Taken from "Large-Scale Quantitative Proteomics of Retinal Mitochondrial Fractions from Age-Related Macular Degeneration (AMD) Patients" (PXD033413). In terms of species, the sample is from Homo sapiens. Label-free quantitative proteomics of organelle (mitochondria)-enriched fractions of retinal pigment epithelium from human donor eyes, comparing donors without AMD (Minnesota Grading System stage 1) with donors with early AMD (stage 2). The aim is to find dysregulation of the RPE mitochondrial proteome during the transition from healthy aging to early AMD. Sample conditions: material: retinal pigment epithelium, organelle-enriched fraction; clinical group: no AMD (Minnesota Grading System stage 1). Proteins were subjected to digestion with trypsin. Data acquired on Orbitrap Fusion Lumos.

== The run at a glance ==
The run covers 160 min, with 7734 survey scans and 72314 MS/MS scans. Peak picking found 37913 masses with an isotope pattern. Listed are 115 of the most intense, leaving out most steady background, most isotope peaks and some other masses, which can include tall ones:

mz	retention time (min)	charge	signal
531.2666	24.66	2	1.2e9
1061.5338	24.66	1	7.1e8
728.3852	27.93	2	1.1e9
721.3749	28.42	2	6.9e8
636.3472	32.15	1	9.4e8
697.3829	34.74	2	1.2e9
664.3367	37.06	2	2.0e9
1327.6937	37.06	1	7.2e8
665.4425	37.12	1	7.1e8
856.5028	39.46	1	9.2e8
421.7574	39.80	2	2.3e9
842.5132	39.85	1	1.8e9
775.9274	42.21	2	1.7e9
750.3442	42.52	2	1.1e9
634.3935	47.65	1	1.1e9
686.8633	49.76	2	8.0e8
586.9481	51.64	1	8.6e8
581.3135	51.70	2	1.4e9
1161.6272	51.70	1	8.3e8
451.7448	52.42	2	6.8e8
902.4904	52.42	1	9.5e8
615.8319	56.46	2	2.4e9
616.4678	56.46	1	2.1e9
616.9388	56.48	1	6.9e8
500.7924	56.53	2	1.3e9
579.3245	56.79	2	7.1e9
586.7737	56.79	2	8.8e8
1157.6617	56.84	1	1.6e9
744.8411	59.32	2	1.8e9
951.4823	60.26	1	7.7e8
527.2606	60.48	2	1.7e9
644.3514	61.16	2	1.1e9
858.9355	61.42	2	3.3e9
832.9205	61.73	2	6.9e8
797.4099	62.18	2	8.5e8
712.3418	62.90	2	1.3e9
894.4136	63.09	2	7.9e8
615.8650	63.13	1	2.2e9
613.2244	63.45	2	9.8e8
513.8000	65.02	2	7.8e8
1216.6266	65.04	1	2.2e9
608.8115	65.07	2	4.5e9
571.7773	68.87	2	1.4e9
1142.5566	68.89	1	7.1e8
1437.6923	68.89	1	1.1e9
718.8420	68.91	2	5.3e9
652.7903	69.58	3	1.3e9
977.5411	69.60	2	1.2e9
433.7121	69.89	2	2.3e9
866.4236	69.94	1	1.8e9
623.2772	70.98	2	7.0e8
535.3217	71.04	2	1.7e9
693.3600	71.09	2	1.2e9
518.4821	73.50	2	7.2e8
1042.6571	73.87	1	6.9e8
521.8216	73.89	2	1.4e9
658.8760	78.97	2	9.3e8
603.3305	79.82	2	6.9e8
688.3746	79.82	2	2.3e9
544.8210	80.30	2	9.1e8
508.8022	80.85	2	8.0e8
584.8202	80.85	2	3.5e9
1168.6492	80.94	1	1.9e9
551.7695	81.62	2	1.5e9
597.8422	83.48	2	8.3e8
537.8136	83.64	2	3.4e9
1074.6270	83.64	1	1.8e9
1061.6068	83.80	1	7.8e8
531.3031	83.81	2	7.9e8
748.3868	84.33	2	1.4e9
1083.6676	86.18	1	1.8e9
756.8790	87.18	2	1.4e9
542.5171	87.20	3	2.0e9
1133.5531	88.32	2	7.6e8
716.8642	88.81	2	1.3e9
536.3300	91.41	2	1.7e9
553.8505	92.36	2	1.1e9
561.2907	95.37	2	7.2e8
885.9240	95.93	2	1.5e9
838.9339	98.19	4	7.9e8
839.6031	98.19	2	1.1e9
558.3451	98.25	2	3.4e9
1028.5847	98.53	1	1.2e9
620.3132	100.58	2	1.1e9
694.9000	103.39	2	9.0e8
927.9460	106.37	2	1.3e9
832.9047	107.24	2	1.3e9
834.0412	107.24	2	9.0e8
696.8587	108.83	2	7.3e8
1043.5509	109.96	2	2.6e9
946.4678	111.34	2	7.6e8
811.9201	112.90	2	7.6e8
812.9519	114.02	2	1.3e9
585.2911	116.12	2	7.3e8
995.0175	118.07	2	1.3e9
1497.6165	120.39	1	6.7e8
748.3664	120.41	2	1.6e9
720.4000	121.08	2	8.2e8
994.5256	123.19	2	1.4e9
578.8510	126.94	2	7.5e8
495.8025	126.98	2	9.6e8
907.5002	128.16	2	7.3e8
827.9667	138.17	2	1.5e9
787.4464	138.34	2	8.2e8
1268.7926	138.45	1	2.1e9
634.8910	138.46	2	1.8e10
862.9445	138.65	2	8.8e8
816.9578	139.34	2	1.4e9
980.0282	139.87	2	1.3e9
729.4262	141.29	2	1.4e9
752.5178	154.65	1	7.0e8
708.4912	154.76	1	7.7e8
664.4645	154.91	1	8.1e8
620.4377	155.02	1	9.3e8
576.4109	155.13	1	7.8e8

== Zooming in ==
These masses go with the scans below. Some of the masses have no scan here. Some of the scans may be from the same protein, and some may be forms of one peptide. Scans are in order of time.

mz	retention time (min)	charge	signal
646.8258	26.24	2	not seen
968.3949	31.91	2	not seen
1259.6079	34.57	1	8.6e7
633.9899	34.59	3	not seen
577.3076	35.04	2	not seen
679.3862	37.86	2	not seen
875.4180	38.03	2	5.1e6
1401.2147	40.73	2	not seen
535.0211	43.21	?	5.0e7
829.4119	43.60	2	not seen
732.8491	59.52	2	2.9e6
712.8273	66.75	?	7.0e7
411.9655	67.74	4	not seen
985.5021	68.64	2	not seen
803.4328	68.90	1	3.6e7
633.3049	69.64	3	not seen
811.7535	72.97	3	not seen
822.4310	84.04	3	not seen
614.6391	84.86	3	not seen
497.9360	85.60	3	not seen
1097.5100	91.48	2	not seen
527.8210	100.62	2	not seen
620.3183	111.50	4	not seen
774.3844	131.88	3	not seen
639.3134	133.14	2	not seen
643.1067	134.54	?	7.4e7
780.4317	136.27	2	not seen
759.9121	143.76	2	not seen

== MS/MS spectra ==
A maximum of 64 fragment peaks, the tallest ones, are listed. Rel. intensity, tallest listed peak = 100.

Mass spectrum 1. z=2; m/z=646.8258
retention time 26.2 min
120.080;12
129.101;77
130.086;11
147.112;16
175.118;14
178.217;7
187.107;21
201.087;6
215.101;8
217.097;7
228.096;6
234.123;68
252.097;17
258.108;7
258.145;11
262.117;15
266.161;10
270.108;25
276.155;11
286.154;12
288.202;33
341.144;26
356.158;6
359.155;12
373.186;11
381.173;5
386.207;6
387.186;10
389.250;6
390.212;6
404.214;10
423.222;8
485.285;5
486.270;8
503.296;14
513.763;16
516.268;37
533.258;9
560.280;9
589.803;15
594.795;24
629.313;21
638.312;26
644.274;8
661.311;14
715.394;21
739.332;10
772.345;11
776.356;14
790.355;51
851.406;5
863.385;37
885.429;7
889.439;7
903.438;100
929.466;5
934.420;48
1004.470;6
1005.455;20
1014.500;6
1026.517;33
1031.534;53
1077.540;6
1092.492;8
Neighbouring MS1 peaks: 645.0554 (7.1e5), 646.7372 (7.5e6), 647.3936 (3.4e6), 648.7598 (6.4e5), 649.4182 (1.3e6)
Plausible peptides:
1. NFKLEQEQEK (0.99)
Identified fragments: 120.080 Imm-F, 129.101 y1-H2O, 130.086 y1-NH3, 147.112 y1, 234.123 a2, 258.108 int(EQ), 258.145 y2-H2O, 262.117 b2, 276.155 y2, 373.186 b3-NH3, 387.186 y3-NH3, 389.250 int(FKL), 390.212 b3, 404.214 y3, 485.285 b4-H2O, 486.270 b4-NH3, 503.296 b4, 516.268 y8²⁺, 533.258 y4, 589.803 y9²⁺, 638.312 p-NH3²⁺, 661.311 y5, 772.345 y6-H2O, 790.355 y6, 885.429 y7-H2O, 889.439 b7, 903.438 y7, 1014.500 y8-NH3, 1031.534 y8

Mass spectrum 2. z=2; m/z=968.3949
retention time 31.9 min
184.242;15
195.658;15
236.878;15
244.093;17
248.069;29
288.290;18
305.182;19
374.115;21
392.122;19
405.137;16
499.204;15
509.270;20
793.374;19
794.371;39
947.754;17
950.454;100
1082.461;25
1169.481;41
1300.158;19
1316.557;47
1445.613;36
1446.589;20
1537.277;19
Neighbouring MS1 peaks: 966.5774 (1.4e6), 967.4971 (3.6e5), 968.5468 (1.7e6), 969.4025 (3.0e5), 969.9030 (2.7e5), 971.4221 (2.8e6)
Plausible peptides:
1. SC(+57.02)SGVEFSTSGSS(+27.99)NTDTGK (0.10)
2. SC(+57.02)SGVEFSTSGS(+27.99)SNTDTGK (0.10)
3. SC(+57.02)SGVEFSTS(+27.99)GSSNTDTGK (0.10)
4. anything else (0.70)
The site of the modification is ambiguous.
Identified fragments (best match): 248.069 b2, 305.182 y3, 374.115 b4-H2O, 392.122 b4, 1082.461 y11, 1169.481 y12, 1316.557 y13, 1445.613 y14

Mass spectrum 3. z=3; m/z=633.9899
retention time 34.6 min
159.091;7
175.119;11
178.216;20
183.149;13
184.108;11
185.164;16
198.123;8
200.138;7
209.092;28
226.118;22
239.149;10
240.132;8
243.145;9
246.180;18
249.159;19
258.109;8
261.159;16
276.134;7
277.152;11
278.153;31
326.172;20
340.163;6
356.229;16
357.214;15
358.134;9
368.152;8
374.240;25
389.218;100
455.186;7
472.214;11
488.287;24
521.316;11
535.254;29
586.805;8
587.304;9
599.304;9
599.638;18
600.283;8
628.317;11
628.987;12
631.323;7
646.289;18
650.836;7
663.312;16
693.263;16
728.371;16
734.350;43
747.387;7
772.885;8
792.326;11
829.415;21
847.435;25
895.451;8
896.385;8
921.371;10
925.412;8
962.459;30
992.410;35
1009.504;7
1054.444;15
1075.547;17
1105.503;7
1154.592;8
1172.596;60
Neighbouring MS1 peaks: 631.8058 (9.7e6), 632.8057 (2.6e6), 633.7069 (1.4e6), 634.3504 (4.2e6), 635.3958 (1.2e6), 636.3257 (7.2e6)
Plausible peptides:
1. NKNDQKPLDLAQGAEMK (0.99)
Identified fragments: 226.118 b2-NH3, 243.145 b2, 258.109 int(GAE), 278.153 y2, 326.172 int(PLD), 340.163 b3-NH3, 358.134 int(NDQ), 455.186 b4-NH3, 472.214 b4, 535.254 y5, 586.805 y11²⁺, 587.304 y11²⁺+i, 628.317 p-NH3³⁺, 646.289 y6-NH3, 663.312 y6, 728.371 b6, 734.350 y7, 747.387 b14²⁺, 829.415 y15²⁺, 847.435 y8, 962.459 y9, 1075.547 y10, 1154.592 y11-H2O, 1172.596 y11
Probably mixed in: YLAEVAC(+57.02)GDDR/2 at m/z 634.78, with 175.119 y1, 277.152 b2, 693.263 y6, 792.326 y7, 921.371 y8, 992.410 y9

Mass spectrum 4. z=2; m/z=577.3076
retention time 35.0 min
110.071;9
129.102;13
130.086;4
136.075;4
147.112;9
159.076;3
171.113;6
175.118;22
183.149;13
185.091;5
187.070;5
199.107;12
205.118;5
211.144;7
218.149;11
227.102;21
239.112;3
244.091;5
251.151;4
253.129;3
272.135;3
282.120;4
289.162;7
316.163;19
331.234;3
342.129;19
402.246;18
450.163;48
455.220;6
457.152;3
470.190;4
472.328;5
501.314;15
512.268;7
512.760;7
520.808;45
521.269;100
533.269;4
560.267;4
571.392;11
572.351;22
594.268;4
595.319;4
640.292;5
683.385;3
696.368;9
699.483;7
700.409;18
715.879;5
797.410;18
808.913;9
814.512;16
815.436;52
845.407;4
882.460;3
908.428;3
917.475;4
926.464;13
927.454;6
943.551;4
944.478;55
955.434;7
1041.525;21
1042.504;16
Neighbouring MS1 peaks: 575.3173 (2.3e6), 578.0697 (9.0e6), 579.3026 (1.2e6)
Plausible peptides: unidentified
A peptide near this m/z would explain some peaks: LPEDQAVINR/2 at m/z 577.81, with 175.118 y1, 211.144 b2, 289.162 y2, 402.246 y3, 501.314 y4, 572.351 y5, 700.409 y6, 815.436 y7, 944.478 y8

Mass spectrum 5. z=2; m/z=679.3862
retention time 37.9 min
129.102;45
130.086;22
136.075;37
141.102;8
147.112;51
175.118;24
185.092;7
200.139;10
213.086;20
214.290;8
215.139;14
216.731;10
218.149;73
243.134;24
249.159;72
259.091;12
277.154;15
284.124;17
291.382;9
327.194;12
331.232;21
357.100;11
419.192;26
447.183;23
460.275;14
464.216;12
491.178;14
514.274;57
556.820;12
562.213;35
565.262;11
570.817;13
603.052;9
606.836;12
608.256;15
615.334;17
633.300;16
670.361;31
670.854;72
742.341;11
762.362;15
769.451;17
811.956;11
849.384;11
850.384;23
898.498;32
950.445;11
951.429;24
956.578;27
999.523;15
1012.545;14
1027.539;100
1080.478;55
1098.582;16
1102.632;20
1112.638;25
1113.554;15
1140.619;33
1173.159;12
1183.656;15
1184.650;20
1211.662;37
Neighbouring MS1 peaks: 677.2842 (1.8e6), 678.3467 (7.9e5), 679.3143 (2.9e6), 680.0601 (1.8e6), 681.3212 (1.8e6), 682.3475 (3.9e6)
Plausible peptides:
1. KREEILEEIAK (0.99)
Identified fragments: 129.102 y1-H2O, 130.086 y1-NH3, 147.112 y1, 200.139 y2-H2O, 218.149 y2, 331.232 y3, 460.275 y4, 514.274 b8²⁺, 570.817 b9²⁺, 615.334 y10²⁺, 769.451 b6, 898.498 b7, 1027.539 b8, 1140.619 b9, 1211.662 b10

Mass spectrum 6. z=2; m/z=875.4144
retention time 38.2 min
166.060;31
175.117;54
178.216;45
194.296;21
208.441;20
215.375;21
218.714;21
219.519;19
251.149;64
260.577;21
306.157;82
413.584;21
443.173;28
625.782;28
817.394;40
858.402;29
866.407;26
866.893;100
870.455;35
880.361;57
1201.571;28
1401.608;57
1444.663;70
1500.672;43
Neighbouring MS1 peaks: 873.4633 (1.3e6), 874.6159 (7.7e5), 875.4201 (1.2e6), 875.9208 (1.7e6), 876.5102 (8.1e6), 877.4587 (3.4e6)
Plausible peptides:
1. KIEEVRDAMENEMR (0.90)
Identified fragments: 175.117 y1, 306.157 y2, 625.782 y10²⁺, 866.407 p-H2O²⁺, 866.893 p-NH3²⁺, 870.455 b7, 880.361 y7, 1201.571 b10, 1444.663 b12

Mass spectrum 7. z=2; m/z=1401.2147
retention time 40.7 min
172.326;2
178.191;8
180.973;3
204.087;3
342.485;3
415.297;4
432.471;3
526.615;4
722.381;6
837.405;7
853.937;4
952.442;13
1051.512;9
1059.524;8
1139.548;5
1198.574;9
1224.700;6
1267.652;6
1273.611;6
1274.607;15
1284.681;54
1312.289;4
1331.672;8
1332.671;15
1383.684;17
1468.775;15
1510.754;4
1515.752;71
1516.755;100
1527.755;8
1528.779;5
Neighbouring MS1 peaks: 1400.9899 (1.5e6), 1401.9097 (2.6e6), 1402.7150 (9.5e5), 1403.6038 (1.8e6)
Plausible peptides: no reliable match

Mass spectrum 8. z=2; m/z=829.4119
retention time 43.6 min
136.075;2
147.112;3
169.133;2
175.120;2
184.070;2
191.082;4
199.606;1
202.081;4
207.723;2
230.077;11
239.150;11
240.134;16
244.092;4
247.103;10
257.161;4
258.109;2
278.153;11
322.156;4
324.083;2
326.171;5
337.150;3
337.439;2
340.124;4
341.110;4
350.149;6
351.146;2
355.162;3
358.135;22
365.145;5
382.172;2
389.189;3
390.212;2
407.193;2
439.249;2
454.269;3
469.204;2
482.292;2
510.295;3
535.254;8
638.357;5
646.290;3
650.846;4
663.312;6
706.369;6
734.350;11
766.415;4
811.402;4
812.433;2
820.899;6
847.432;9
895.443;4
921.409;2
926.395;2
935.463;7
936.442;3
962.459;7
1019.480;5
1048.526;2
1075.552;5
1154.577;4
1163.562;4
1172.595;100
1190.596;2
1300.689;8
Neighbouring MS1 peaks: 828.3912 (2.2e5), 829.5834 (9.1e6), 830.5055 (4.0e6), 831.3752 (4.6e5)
Against scan 3, this peptide measures about 242.14 Da lighter. The peaks in common include that scan's y2, y5, y6, y7, y8, y9, y10 and y11. Shifted by that mass: that scan's b4 to 230.077 (b2 here).
Plausible peptides:
1. NDQKPLDLAQGAEMK (0.99)
Identified fragments: 147.112 y1, 202.081 a2, 230.077 b2, 244.092 int(DQ), 257.161 int(QK), 258.109 int(GAE), 278.153 y2, 326.171 int(PLD), 340.124 b3-H2O, 341.110 b3-NH3, 358.135 b3, 407.193 y3, 454.269 int(KPLD), 469.204 b4-NH3, 535.254 y5, 646.290 y6-NH3, 650.846 y12²⁺, 663.312 y6, 706.369 y13-NH3²⁺, 734.350 y7, 820.899 p-NH3²⁺, 847.432 y8, 962.459 y9, 1075.552 y10, 1154.577 y11-H2O, 1163.562 b11-NH3, 1172.595 y11, 1300.689 y12

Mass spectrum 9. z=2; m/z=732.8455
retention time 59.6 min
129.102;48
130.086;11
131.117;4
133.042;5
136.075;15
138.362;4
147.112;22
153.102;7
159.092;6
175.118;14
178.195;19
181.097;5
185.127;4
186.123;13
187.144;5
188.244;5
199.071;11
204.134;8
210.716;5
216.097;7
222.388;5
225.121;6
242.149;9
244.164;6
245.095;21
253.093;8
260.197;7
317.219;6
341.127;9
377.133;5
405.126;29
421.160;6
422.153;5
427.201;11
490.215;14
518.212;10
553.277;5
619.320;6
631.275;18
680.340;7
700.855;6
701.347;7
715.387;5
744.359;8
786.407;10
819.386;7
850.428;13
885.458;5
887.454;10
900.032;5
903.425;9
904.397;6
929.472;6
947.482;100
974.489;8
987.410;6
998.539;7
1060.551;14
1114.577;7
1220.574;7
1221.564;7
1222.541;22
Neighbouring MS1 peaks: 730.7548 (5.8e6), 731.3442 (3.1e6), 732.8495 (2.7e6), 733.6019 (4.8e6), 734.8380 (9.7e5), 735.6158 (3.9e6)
Plausible peptides:
1. PM(+15.99)C(+57.02)IPPSYADLGK (0.90)
2. P(+15.99)MC(+57.02)IPPSYADLGK (0.10)
The site of the modification is ambiguous.
Identified fragments (best match): 129.102 y1-H2O, 130.086 y1-NH3, 133.042 Imm-C(cam), 136.075 Imm-Y, 147.112 y1, 181.097 b2-CH4SO, 186.123 y2-H2O, 204.134 y2, 245.095 b2, 317.219 y3, 341.127 b3-CH4SO, 377.133 a3, 405.126 b3, 490.215 a4, 518.212 b4, 631.275 int(PPSYAD), 850.428 y8, 929.472 y9-H2O, 947.482 y9

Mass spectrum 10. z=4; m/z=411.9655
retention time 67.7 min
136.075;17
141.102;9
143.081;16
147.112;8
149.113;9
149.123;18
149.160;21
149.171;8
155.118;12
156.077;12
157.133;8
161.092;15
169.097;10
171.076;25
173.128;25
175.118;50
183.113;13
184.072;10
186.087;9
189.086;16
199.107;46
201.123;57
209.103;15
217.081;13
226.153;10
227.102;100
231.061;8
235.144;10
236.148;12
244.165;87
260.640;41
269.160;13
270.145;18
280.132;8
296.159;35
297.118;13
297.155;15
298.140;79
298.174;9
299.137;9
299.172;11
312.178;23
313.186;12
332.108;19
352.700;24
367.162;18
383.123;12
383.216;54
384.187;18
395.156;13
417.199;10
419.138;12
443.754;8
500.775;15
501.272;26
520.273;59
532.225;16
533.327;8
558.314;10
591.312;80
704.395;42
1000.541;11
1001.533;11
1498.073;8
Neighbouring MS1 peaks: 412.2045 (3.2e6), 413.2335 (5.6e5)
Plausible peptides:
1. LSTDDLNS(-18.01)LIAHAHR (0.85)
2. anything else (0.15)
Identified fragments: 173.128 a2, 175.118 y1, 183.113 b2-H2O, 201.123 b2, 260.640 y4²⁺, 296.159 y5²⁺, 297.155 int(LNS(-18.01)), 312.178 y2, 332.108 int(TDD), 352.700 y6²⁺, 383.216 y3, 417.199 b4, 419.138 int(STDD), 443.754 y8²⁺, 500.775 y9²⁺, 520.273 y4, 532.225 b5, 591.312 y5, 704.395 y6, 1000.541 y9

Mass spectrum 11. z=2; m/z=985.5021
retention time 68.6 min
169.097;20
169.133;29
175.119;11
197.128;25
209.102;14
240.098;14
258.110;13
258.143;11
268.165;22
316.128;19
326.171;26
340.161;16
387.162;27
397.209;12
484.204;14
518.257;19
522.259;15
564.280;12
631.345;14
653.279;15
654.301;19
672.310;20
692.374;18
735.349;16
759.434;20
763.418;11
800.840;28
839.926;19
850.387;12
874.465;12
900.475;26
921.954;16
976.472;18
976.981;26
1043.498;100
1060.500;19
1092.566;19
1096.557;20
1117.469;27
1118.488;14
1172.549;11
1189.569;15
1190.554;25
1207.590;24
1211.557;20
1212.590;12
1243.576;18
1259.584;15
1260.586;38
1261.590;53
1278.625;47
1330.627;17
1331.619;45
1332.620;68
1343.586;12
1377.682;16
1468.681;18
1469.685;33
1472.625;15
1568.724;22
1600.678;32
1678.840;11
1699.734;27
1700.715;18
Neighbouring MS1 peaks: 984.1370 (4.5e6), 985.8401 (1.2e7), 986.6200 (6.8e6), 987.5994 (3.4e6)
Plausible peptides:
1. KYGPFVADFADKLNEQK (0.99)
Identified fragments: 258.143 y2-NH3, 518.257 y4, 631.345 y5, 692.374 b6, 759.434 y6, 763.418 b7, 839.926 y15²⁺, 874.465 y7, 976.981 p-NH3²⁺, 1092.566 y9, 1096.557 b10, 1189.569 y10-H2O, 1190.554 y10-NH3, 1207.590 y10, 1211.557 b11, 1261.590 y11-NH3, 1278.625 y11, 1377.682 y12, 1678.840 y15

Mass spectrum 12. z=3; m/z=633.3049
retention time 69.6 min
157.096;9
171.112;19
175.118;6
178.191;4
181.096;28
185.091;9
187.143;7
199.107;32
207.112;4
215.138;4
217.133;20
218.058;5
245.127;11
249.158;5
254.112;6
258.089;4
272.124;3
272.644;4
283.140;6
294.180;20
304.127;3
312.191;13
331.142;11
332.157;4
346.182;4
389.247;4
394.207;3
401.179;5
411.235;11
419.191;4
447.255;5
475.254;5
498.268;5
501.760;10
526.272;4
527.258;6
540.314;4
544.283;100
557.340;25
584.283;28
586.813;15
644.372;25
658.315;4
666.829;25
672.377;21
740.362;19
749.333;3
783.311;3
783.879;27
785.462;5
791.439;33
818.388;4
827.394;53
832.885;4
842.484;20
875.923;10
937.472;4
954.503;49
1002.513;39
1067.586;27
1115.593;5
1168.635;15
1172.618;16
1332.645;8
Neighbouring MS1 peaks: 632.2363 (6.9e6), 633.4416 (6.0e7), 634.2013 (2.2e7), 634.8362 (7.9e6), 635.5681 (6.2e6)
Plausible peptides:
1. FPSSFC(+57.02)GIC(+57.02)GLKPTGNR (0.99)
Identified fragments: 157.096 int(PS-CO), 171.112 int(GI), 175.118 y1, 181.096 int(PT-H2O), 185.091 int(PS), 199.107 int(PT), 217.133 a2, 218.058 int(C(+57.02)G), 245.127 b2, 254.112 int(PSS-H2O), 272.124 int(PSS), 272.644 y5²⁺, 331.142 int(C(+57.02)GI), 332.157 b3, 346.182 y3, 401.179 b4-H2O, 419.191 b4, 501.760 y9²⁺, 526.272 y5-H2O, 527.258 y5-NH3, 544.283 y5, 584.283 y16³⁺, 586.813 y11²⁺, 658.315 y12-NH3²⁺, 666.829 y12²⁺, 672.377 y6, 740.362 y13²⁺, 783.311 b7, 783.879 y14²⁺, 785.462 y7, 818.388 y15-H2O²⁺, 827.394 y15²⁺, 842.484 y8, 875.923 y16²⁺, 1002.513 y9, 1115.593 y10, 1172.618 y11, 1332.645 y12

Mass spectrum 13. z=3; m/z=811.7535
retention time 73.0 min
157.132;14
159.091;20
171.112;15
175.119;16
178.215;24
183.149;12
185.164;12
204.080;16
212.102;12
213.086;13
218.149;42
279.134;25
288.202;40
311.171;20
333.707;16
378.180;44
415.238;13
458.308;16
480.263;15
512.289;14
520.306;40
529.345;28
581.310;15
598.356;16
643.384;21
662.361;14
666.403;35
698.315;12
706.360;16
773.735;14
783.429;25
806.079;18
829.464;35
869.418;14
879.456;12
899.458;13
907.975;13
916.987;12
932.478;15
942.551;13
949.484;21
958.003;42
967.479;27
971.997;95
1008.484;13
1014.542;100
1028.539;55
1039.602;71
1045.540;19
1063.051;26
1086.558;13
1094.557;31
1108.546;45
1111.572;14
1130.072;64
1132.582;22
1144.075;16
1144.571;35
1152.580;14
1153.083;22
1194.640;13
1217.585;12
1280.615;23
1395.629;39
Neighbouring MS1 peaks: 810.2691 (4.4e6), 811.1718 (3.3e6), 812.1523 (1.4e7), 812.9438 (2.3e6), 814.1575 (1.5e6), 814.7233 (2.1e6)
Plausible peptides:
1. VAYWRQAGLSYIRYSQIC(+57.02)AK (0.99)
Identified fragments: 159.091 Imm-W, 171.112 b2, 218.149 y2, 378.180 y3, 706.360 y6, 806.079 p-NH3³⁺, 869.418 y7, 879.456 y15²⁺, 899.458 b15-NH3²⁺, 907.975 b15²⁺, 932.478 b8, 971.997 b16²⁺, 1008.484 y8-NH3, 1028.539 b17²⁺, 1045.540 b9, 1108.546 b18²⁺, 1132.582 b10, 1144.075 b19²⁺, 1144.571 b19²⁺+i
Probably mixed in: DPSEARPLTPDSEPLYHAVIAR/3 at m/z 812.08, with 175.119 y1, 213.086 b2, 458.308 y4, 529.345 y5, 666.403 y6, 829.464 y7, 942.551 y8, 967.479 b9, 1039.602 y9, 1395.629 b13

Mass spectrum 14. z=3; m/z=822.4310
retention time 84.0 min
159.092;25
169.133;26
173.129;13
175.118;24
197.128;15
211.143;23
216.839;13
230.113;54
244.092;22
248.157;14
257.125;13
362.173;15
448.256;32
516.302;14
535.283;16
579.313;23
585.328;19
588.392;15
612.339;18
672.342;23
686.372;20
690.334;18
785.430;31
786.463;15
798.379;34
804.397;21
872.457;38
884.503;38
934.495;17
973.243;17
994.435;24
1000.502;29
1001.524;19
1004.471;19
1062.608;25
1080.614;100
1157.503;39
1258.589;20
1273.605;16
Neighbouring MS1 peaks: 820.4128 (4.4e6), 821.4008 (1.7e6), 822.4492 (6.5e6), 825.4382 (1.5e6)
Plausible peptides:
1. KLDVETWQQEQPVVLHTWTK (0.99)
Identified fragments: 159.092 Imm-W, 248.157 y2, 535.283 y4, 585.328 b5, 672.342 y5, 686.372 b6, 785.430 y6, 872.457 b7, 884.503 y7, 1000.502 b8, 1062.608 y9-H2O, 1080.614 y9

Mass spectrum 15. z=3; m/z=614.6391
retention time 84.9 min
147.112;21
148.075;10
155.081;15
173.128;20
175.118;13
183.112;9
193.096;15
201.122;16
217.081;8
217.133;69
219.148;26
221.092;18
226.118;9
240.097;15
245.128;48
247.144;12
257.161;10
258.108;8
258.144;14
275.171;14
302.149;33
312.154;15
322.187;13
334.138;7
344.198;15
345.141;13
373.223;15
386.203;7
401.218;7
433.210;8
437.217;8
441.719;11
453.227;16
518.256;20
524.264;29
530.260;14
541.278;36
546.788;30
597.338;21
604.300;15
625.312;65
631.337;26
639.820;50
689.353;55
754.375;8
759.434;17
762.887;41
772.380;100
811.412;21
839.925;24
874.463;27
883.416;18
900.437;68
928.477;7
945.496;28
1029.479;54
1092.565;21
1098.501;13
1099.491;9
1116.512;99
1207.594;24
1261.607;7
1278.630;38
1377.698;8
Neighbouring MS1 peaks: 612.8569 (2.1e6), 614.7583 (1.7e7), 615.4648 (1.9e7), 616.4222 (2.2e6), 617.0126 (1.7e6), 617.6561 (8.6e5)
Against scan 11, the neutral mass is about 128.09 Da lighter. Recurring here: that scan's y5, y6, y7, y9, y10, y11, y12 and y15²⁺.
Plausible peptides:
1. YGPFVADFADKLNEQK (0.99)
Identified fragments: 147.112 y1, 193.096 a2, 221.092 b2, 257.161 y2-H2O, 258.144 y2-NH3, 275.171 y2, 302.149 int(GPF), 334.138 int(ADF), 344.198 int(PFV), 386.203 y3-H2O, 401.218 int(GPFV), 433.210 int(FVAD), 518.256 y4, 530.260 int(PFVAD), 541.278 y14³⁺, 546.788 y9²⁺, 604.300 y10²⁺, 631.337 y5, 639.820 y11²⁺, 689.353 y12²⁺, 754.375 y13-NH3²⁺, 759.434 y6, 762.887 y13²⁺, 811.412 y14²⁺, 839.925 y15²⁺, 874.463 y7, 928.477 y8-NH3, 945.496 y8, 1092.565 y9, 1207.594 y10, 1261.607 y11-NH3, 1278.630 y11, 1377.698 y12

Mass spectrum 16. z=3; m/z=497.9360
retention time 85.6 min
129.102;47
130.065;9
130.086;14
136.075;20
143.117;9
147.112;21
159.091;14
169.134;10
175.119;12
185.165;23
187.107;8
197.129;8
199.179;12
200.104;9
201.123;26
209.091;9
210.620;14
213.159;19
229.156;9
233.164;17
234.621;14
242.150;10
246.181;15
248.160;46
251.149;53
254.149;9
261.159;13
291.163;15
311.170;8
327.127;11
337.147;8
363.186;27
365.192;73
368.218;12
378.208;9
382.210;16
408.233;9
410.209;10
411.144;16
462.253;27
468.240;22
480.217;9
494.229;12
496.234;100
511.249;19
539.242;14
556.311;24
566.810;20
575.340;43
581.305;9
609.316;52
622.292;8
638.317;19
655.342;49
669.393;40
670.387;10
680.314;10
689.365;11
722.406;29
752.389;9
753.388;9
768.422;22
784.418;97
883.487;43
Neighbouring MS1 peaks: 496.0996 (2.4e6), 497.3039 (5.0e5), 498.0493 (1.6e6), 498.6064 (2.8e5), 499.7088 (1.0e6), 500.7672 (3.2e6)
Plausible peptides:
1. LHNMIVDLD(-18.01)NVVK (0.85)
2. anything else (0.15)
Identified fragments: 129.102 y1-H2O, 130.086 y1-NH3, 147.112 y1, 229.156 y2-NH3, 246.181 y2, 251.149 b2, 365.192 b3, 468.240 a4, 496.234 b4, 556.311 y5, 609.316 b5, 669.393 y6, 784.418 y7, 883.487 y8

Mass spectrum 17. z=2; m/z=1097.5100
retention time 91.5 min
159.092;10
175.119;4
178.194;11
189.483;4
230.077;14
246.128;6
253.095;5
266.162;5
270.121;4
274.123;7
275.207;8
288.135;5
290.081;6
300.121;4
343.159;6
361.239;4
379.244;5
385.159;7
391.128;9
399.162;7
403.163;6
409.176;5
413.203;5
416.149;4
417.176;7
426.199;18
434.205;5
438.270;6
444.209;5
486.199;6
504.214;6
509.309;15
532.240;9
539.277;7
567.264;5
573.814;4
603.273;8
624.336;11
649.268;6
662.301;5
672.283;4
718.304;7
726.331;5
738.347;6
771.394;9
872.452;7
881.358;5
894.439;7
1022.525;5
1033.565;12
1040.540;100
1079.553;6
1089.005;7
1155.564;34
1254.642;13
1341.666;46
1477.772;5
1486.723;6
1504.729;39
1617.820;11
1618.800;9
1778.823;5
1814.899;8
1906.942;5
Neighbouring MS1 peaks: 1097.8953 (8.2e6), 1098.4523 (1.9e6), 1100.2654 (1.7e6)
Plausible peptides:
1. WTEC(+57.02)LYSVDPATFDAYKK (0.99)
Identified fragments: 159.092 Imm-W, 246.128 int(C(+57.02)L-CO), 270.121 b2-H2O, 274.123 int(C(+57.02)L), 275.207 y2, 288.135 b2, 290.081 int(EC(+57.02)), 391.128 int(TEC(+57.02)), 399.162 b3-H2O, 403.163 int(EC(+57.02)L), 417.176 b3, 438.270 y3, 504.214 int(TEC(+57.02)L), 509.309 y4, 532.240 int(PATFD), 603.273 int(PATFDA), 624.336 y5, 672.283 b5-H2O, 771.394 y6, 872.452 y7, 1022.525 y9-H2O, 1040.540 y9, 1089.005 p-NH3²⁺, 1155.564 y10, 1254.642 y11, 1341.666 y12, 1486.723 y13-H2O, 1504.729 y13, 1617.820 y14

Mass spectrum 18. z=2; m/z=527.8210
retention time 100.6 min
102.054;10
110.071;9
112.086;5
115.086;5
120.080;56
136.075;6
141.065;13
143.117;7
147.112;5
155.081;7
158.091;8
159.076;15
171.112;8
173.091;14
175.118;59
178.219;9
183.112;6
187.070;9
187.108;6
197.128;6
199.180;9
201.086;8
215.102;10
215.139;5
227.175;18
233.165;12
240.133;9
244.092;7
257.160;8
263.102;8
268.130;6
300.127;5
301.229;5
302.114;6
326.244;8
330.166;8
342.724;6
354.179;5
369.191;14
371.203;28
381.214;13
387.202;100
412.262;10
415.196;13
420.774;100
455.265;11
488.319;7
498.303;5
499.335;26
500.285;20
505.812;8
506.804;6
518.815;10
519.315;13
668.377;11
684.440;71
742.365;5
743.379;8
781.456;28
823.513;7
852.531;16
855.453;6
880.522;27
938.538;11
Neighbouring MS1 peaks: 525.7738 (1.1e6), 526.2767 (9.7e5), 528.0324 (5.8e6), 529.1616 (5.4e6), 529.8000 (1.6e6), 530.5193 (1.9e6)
Plausible peptides:
1. VDRPVTLVR (0.99)
Identified fragments: 112.086 Imm-R-NH3, 158.091 y1-NH3, 175.118 y1, 187.108 a2, 197.128 int(PV), 215.102 b2, 215.139 int(TL), 257.160 y2-NH3, 342.724 y6²⁺, 354.179 b3-NH3, 369.191 int(DRP), 371.203 b3, 412.262 y7-NH3²⁺, 420.774 y7²⁺, 488.319 y4, 518.815 p-H2O²⁺, 519.315 p-NH3²⁺, 668.377 b6, 684.440 y6, 781.456 b7, 823.513 y7-NH3, 852.531 a8, 880.522 b8, 938.538 y8-NH3

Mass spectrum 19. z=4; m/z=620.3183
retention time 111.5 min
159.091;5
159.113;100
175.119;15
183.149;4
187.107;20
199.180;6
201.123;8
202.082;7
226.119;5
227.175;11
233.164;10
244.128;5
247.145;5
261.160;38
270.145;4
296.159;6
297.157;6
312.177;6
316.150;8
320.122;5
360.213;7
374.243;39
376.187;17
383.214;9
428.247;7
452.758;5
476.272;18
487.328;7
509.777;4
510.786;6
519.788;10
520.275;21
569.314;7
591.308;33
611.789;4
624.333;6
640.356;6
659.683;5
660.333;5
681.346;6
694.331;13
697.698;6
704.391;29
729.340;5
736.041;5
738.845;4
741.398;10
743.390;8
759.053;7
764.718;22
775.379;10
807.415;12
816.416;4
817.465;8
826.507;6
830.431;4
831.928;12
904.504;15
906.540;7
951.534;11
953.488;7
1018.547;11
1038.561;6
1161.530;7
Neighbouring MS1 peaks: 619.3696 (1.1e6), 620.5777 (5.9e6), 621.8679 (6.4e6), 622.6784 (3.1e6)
Relative to scan 10, this peptide measures about 833.41 Da heavier. Shared peaks include that scan's y1, y2, y3, y4, y5, y5²⁺ and y6.
Plausible peptides:
1. SVSDLADKLSTDDLNSLIAHAHR (0.99)
Identified fragments: 159.113 a2, 175.119 y1, 187.107 b2, 199.180 int(LI-CO), 201.123 int(LS), 202.082 int(NS), 227.175 int(LI), 244.128 int(DK), 296.159 y5²⁺, 312.177 y2, 316.150 int(SDL), 383.214 y3, 428.247 int(LADK), 452.758 y8²⁺, 509.777 y9²⁺, 520.275 y4, 591.308 y5, 659.683 y18³⁺, 681.346 y12²⁺, 704.391 y6, 764.718 y21³⁺, 775.379 y14²⁺, 816.416 b8, 817.465 y7, 831.928 y15²⁺, 904.504 y8, 953.488 y17²⁺, 1018.547 y9

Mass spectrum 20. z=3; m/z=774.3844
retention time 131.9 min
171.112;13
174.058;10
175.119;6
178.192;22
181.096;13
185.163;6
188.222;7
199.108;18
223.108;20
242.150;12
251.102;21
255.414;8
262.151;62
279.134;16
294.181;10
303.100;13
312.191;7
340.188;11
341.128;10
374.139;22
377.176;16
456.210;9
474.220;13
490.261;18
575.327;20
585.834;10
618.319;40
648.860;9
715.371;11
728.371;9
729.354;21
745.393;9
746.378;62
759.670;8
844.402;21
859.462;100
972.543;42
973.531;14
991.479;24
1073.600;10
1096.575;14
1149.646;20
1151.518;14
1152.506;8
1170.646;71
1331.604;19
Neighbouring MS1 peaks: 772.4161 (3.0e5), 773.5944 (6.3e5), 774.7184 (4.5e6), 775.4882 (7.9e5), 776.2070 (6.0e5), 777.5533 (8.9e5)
Plausible peptides:
1. IGSSELQEFC(+57.02)PTILQQLDSR (0.99)
Identified fragments: 171.112 b2, 175.119 y1, 181.096 int(PT-H2O), 199.108 int(PT), 242.150 int(LQ), 262.151 y2, 294.181 int(PTI-H2O), 312.191 int(PTI), 377.176 y3, 456.210 b5-H2O, 474.220 b5, 490.261 y4, 585.834 y10²⁺, 618.319 y5, 715.371 b7, 728.371 y6-H2O, 729.354 y6-NH3, 746.378 y6, 844.402 b8, 859.462 y7, 972.543 y8, 991.479 b9, 1073.600 y9, 1170.646 y10, 1331.604 b12-H2O

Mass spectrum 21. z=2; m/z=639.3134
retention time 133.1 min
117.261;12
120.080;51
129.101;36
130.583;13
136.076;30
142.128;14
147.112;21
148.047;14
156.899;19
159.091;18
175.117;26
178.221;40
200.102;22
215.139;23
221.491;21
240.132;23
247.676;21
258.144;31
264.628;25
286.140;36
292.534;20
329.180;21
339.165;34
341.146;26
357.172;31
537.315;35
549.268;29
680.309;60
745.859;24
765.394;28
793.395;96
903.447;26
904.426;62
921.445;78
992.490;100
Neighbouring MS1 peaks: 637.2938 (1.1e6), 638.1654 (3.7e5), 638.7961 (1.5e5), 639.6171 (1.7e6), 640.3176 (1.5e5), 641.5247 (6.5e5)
Plausible peptides:
1. DGLAQLMC(+57.02)ELK (0.99)
Identified fragments: 129.101 y1-H2O, 147.112 y1, 200.102 int(AQ), 258.144 a3, 286.140 b3, 329.180 a4, 339.165 b4-H2O, 357.172 b4, 549.268 y4, 680.309 y5, 793.395 y6, 903.447 y7-H2O, 904.426 y7-NH3, 921.445 y7, 992.490 y8

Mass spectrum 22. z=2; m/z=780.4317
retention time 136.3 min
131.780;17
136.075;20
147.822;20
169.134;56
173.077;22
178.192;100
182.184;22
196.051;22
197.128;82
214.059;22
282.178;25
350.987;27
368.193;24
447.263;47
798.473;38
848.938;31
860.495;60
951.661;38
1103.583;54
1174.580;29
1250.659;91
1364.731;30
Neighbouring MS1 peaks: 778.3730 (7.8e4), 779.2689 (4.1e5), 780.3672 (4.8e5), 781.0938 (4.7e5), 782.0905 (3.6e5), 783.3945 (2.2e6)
Plausible peptides:
1. PVIFNEPLSFLQR (0.90)
Identified fragments: 169.134 a2, 197.128 b2, 860.495 y7, 1103.583 y9, 1250.659 y10

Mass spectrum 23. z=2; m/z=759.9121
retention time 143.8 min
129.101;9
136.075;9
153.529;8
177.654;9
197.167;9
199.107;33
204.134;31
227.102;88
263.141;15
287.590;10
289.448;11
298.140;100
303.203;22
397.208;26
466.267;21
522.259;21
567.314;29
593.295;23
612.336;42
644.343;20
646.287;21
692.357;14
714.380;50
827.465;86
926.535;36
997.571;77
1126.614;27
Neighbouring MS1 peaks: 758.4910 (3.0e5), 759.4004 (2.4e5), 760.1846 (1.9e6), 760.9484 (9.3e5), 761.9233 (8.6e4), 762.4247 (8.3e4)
Plausible peptides:
1. (-18.01)-ELAPEAVLFTYVGK (0.70)
2. anything else (0.30)
Identified fragments: 129.101 y1-H2O, 136.075 Imm-Y, 199.107 int(PE-CO), 204.134 y2, 227.102 int(PE), 263.141 int(YV), 298.140 int(APE), 303.203 y3, 397.208 int(PEAV), 466.267 y4, 522.259 b5, 567.314 y5, 593.295 b6, 612.336 y11²⁺, 692.357 b7, 714.380 y6, 827.465 y7, 926.535 y8, 997.571 y9, 1126.614 y10

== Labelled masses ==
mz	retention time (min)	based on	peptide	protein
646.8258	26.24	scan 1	NFKLEQEQEK	OSBPL1A
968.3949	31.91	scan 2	SC(+57.02)SGVEFSTSGSS(+27.99)NTDTGK (only a guess)	VDAC2, if the peptide is right
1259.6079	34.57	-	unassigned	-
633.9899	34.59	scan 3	NKNDQKPLDLAQGAEMK	OSBPL1A
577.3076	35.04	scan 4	unassigned	-
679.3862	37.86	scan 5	KREEILEEIAK	RBM47
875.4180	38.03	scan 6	KIEEVRDAMENEMR	IMMT
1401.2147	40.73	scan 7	unassigned	-
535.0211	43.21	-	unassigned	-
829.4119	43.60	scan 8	NDQKPLDLAQGAEMK	OSBPL1A
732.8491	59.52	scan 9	PM(+15.99)C(+57.02)IPPSYADLGK (site uncertain)	VDAC2
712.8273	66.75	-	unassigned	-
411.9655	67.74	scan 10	LSTDDLNS(-18.01)LIAHAHR	IMMT
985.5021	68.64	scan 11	KYGPFVADFADKLNEQK	ATP5PB
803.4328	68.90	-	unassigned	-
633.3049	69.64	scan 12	FPSSFC(+57.02)GIC(+57.02)GLKPTGNR	FAAH
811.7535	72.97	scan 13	VAYWRQAGLSYIRYSQIC(+57.02)AK	ATP5F1EP2 (or a close relative)
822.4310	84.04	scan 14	KLDVETWQQEQPVVLHTWTK	ZZEF1
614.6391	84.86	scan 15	YGPFVADFADKLNEQK	ATP5PB
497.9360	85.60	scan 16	LHNMIVDLD(-18.01)NVVK	IMMT
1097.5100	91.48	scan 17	WTEC(+57.02)LYSVDPATFDAYKK	OSBPL1A
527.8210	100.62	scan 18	VDRPVTLVR	NDUFB10
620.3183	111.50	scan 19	SVSDLADKLSTDDLNSLIAHAHR	IMMT
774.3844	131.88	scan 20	IGSSELQEFC(+57.02)PTILQQLDSR	SLC39A14
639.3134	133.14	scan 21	DGLAQLMC(+57.02)ELK	EPHX2
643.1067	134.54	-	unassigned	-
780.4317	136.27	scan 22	PVIFNEPLSFLQR	OSBPL1A
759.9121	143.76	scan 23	(-18.01)-ELAPEAVLFTYVGK (uncertain)	FAAH, if the peptide is right

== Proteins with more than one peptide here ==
- Scans 1, 3, 8, 17 and 22: 5 peptides of Oxysterol-binding protein-related protein 1 (OSBPL1A, Q9BXW6). These scans cover residues 206-222, 430-439, 567-579 and 775-792 of its 950 residues.
- Scans 6, 10, 16 and 19: 4 peptides of MICOS complex subunit MIC60 (IMMT, Q16891). These scans cover residues 331-343, 388-410 and 467-480 of its 758 residues.
- Scans 11 and 15: 2 peptides of ATP synthase peripheral stalk subunit b, mitochondrial (ATP5PB, P24539). These scans cover residues 115-131 of its 256 residues.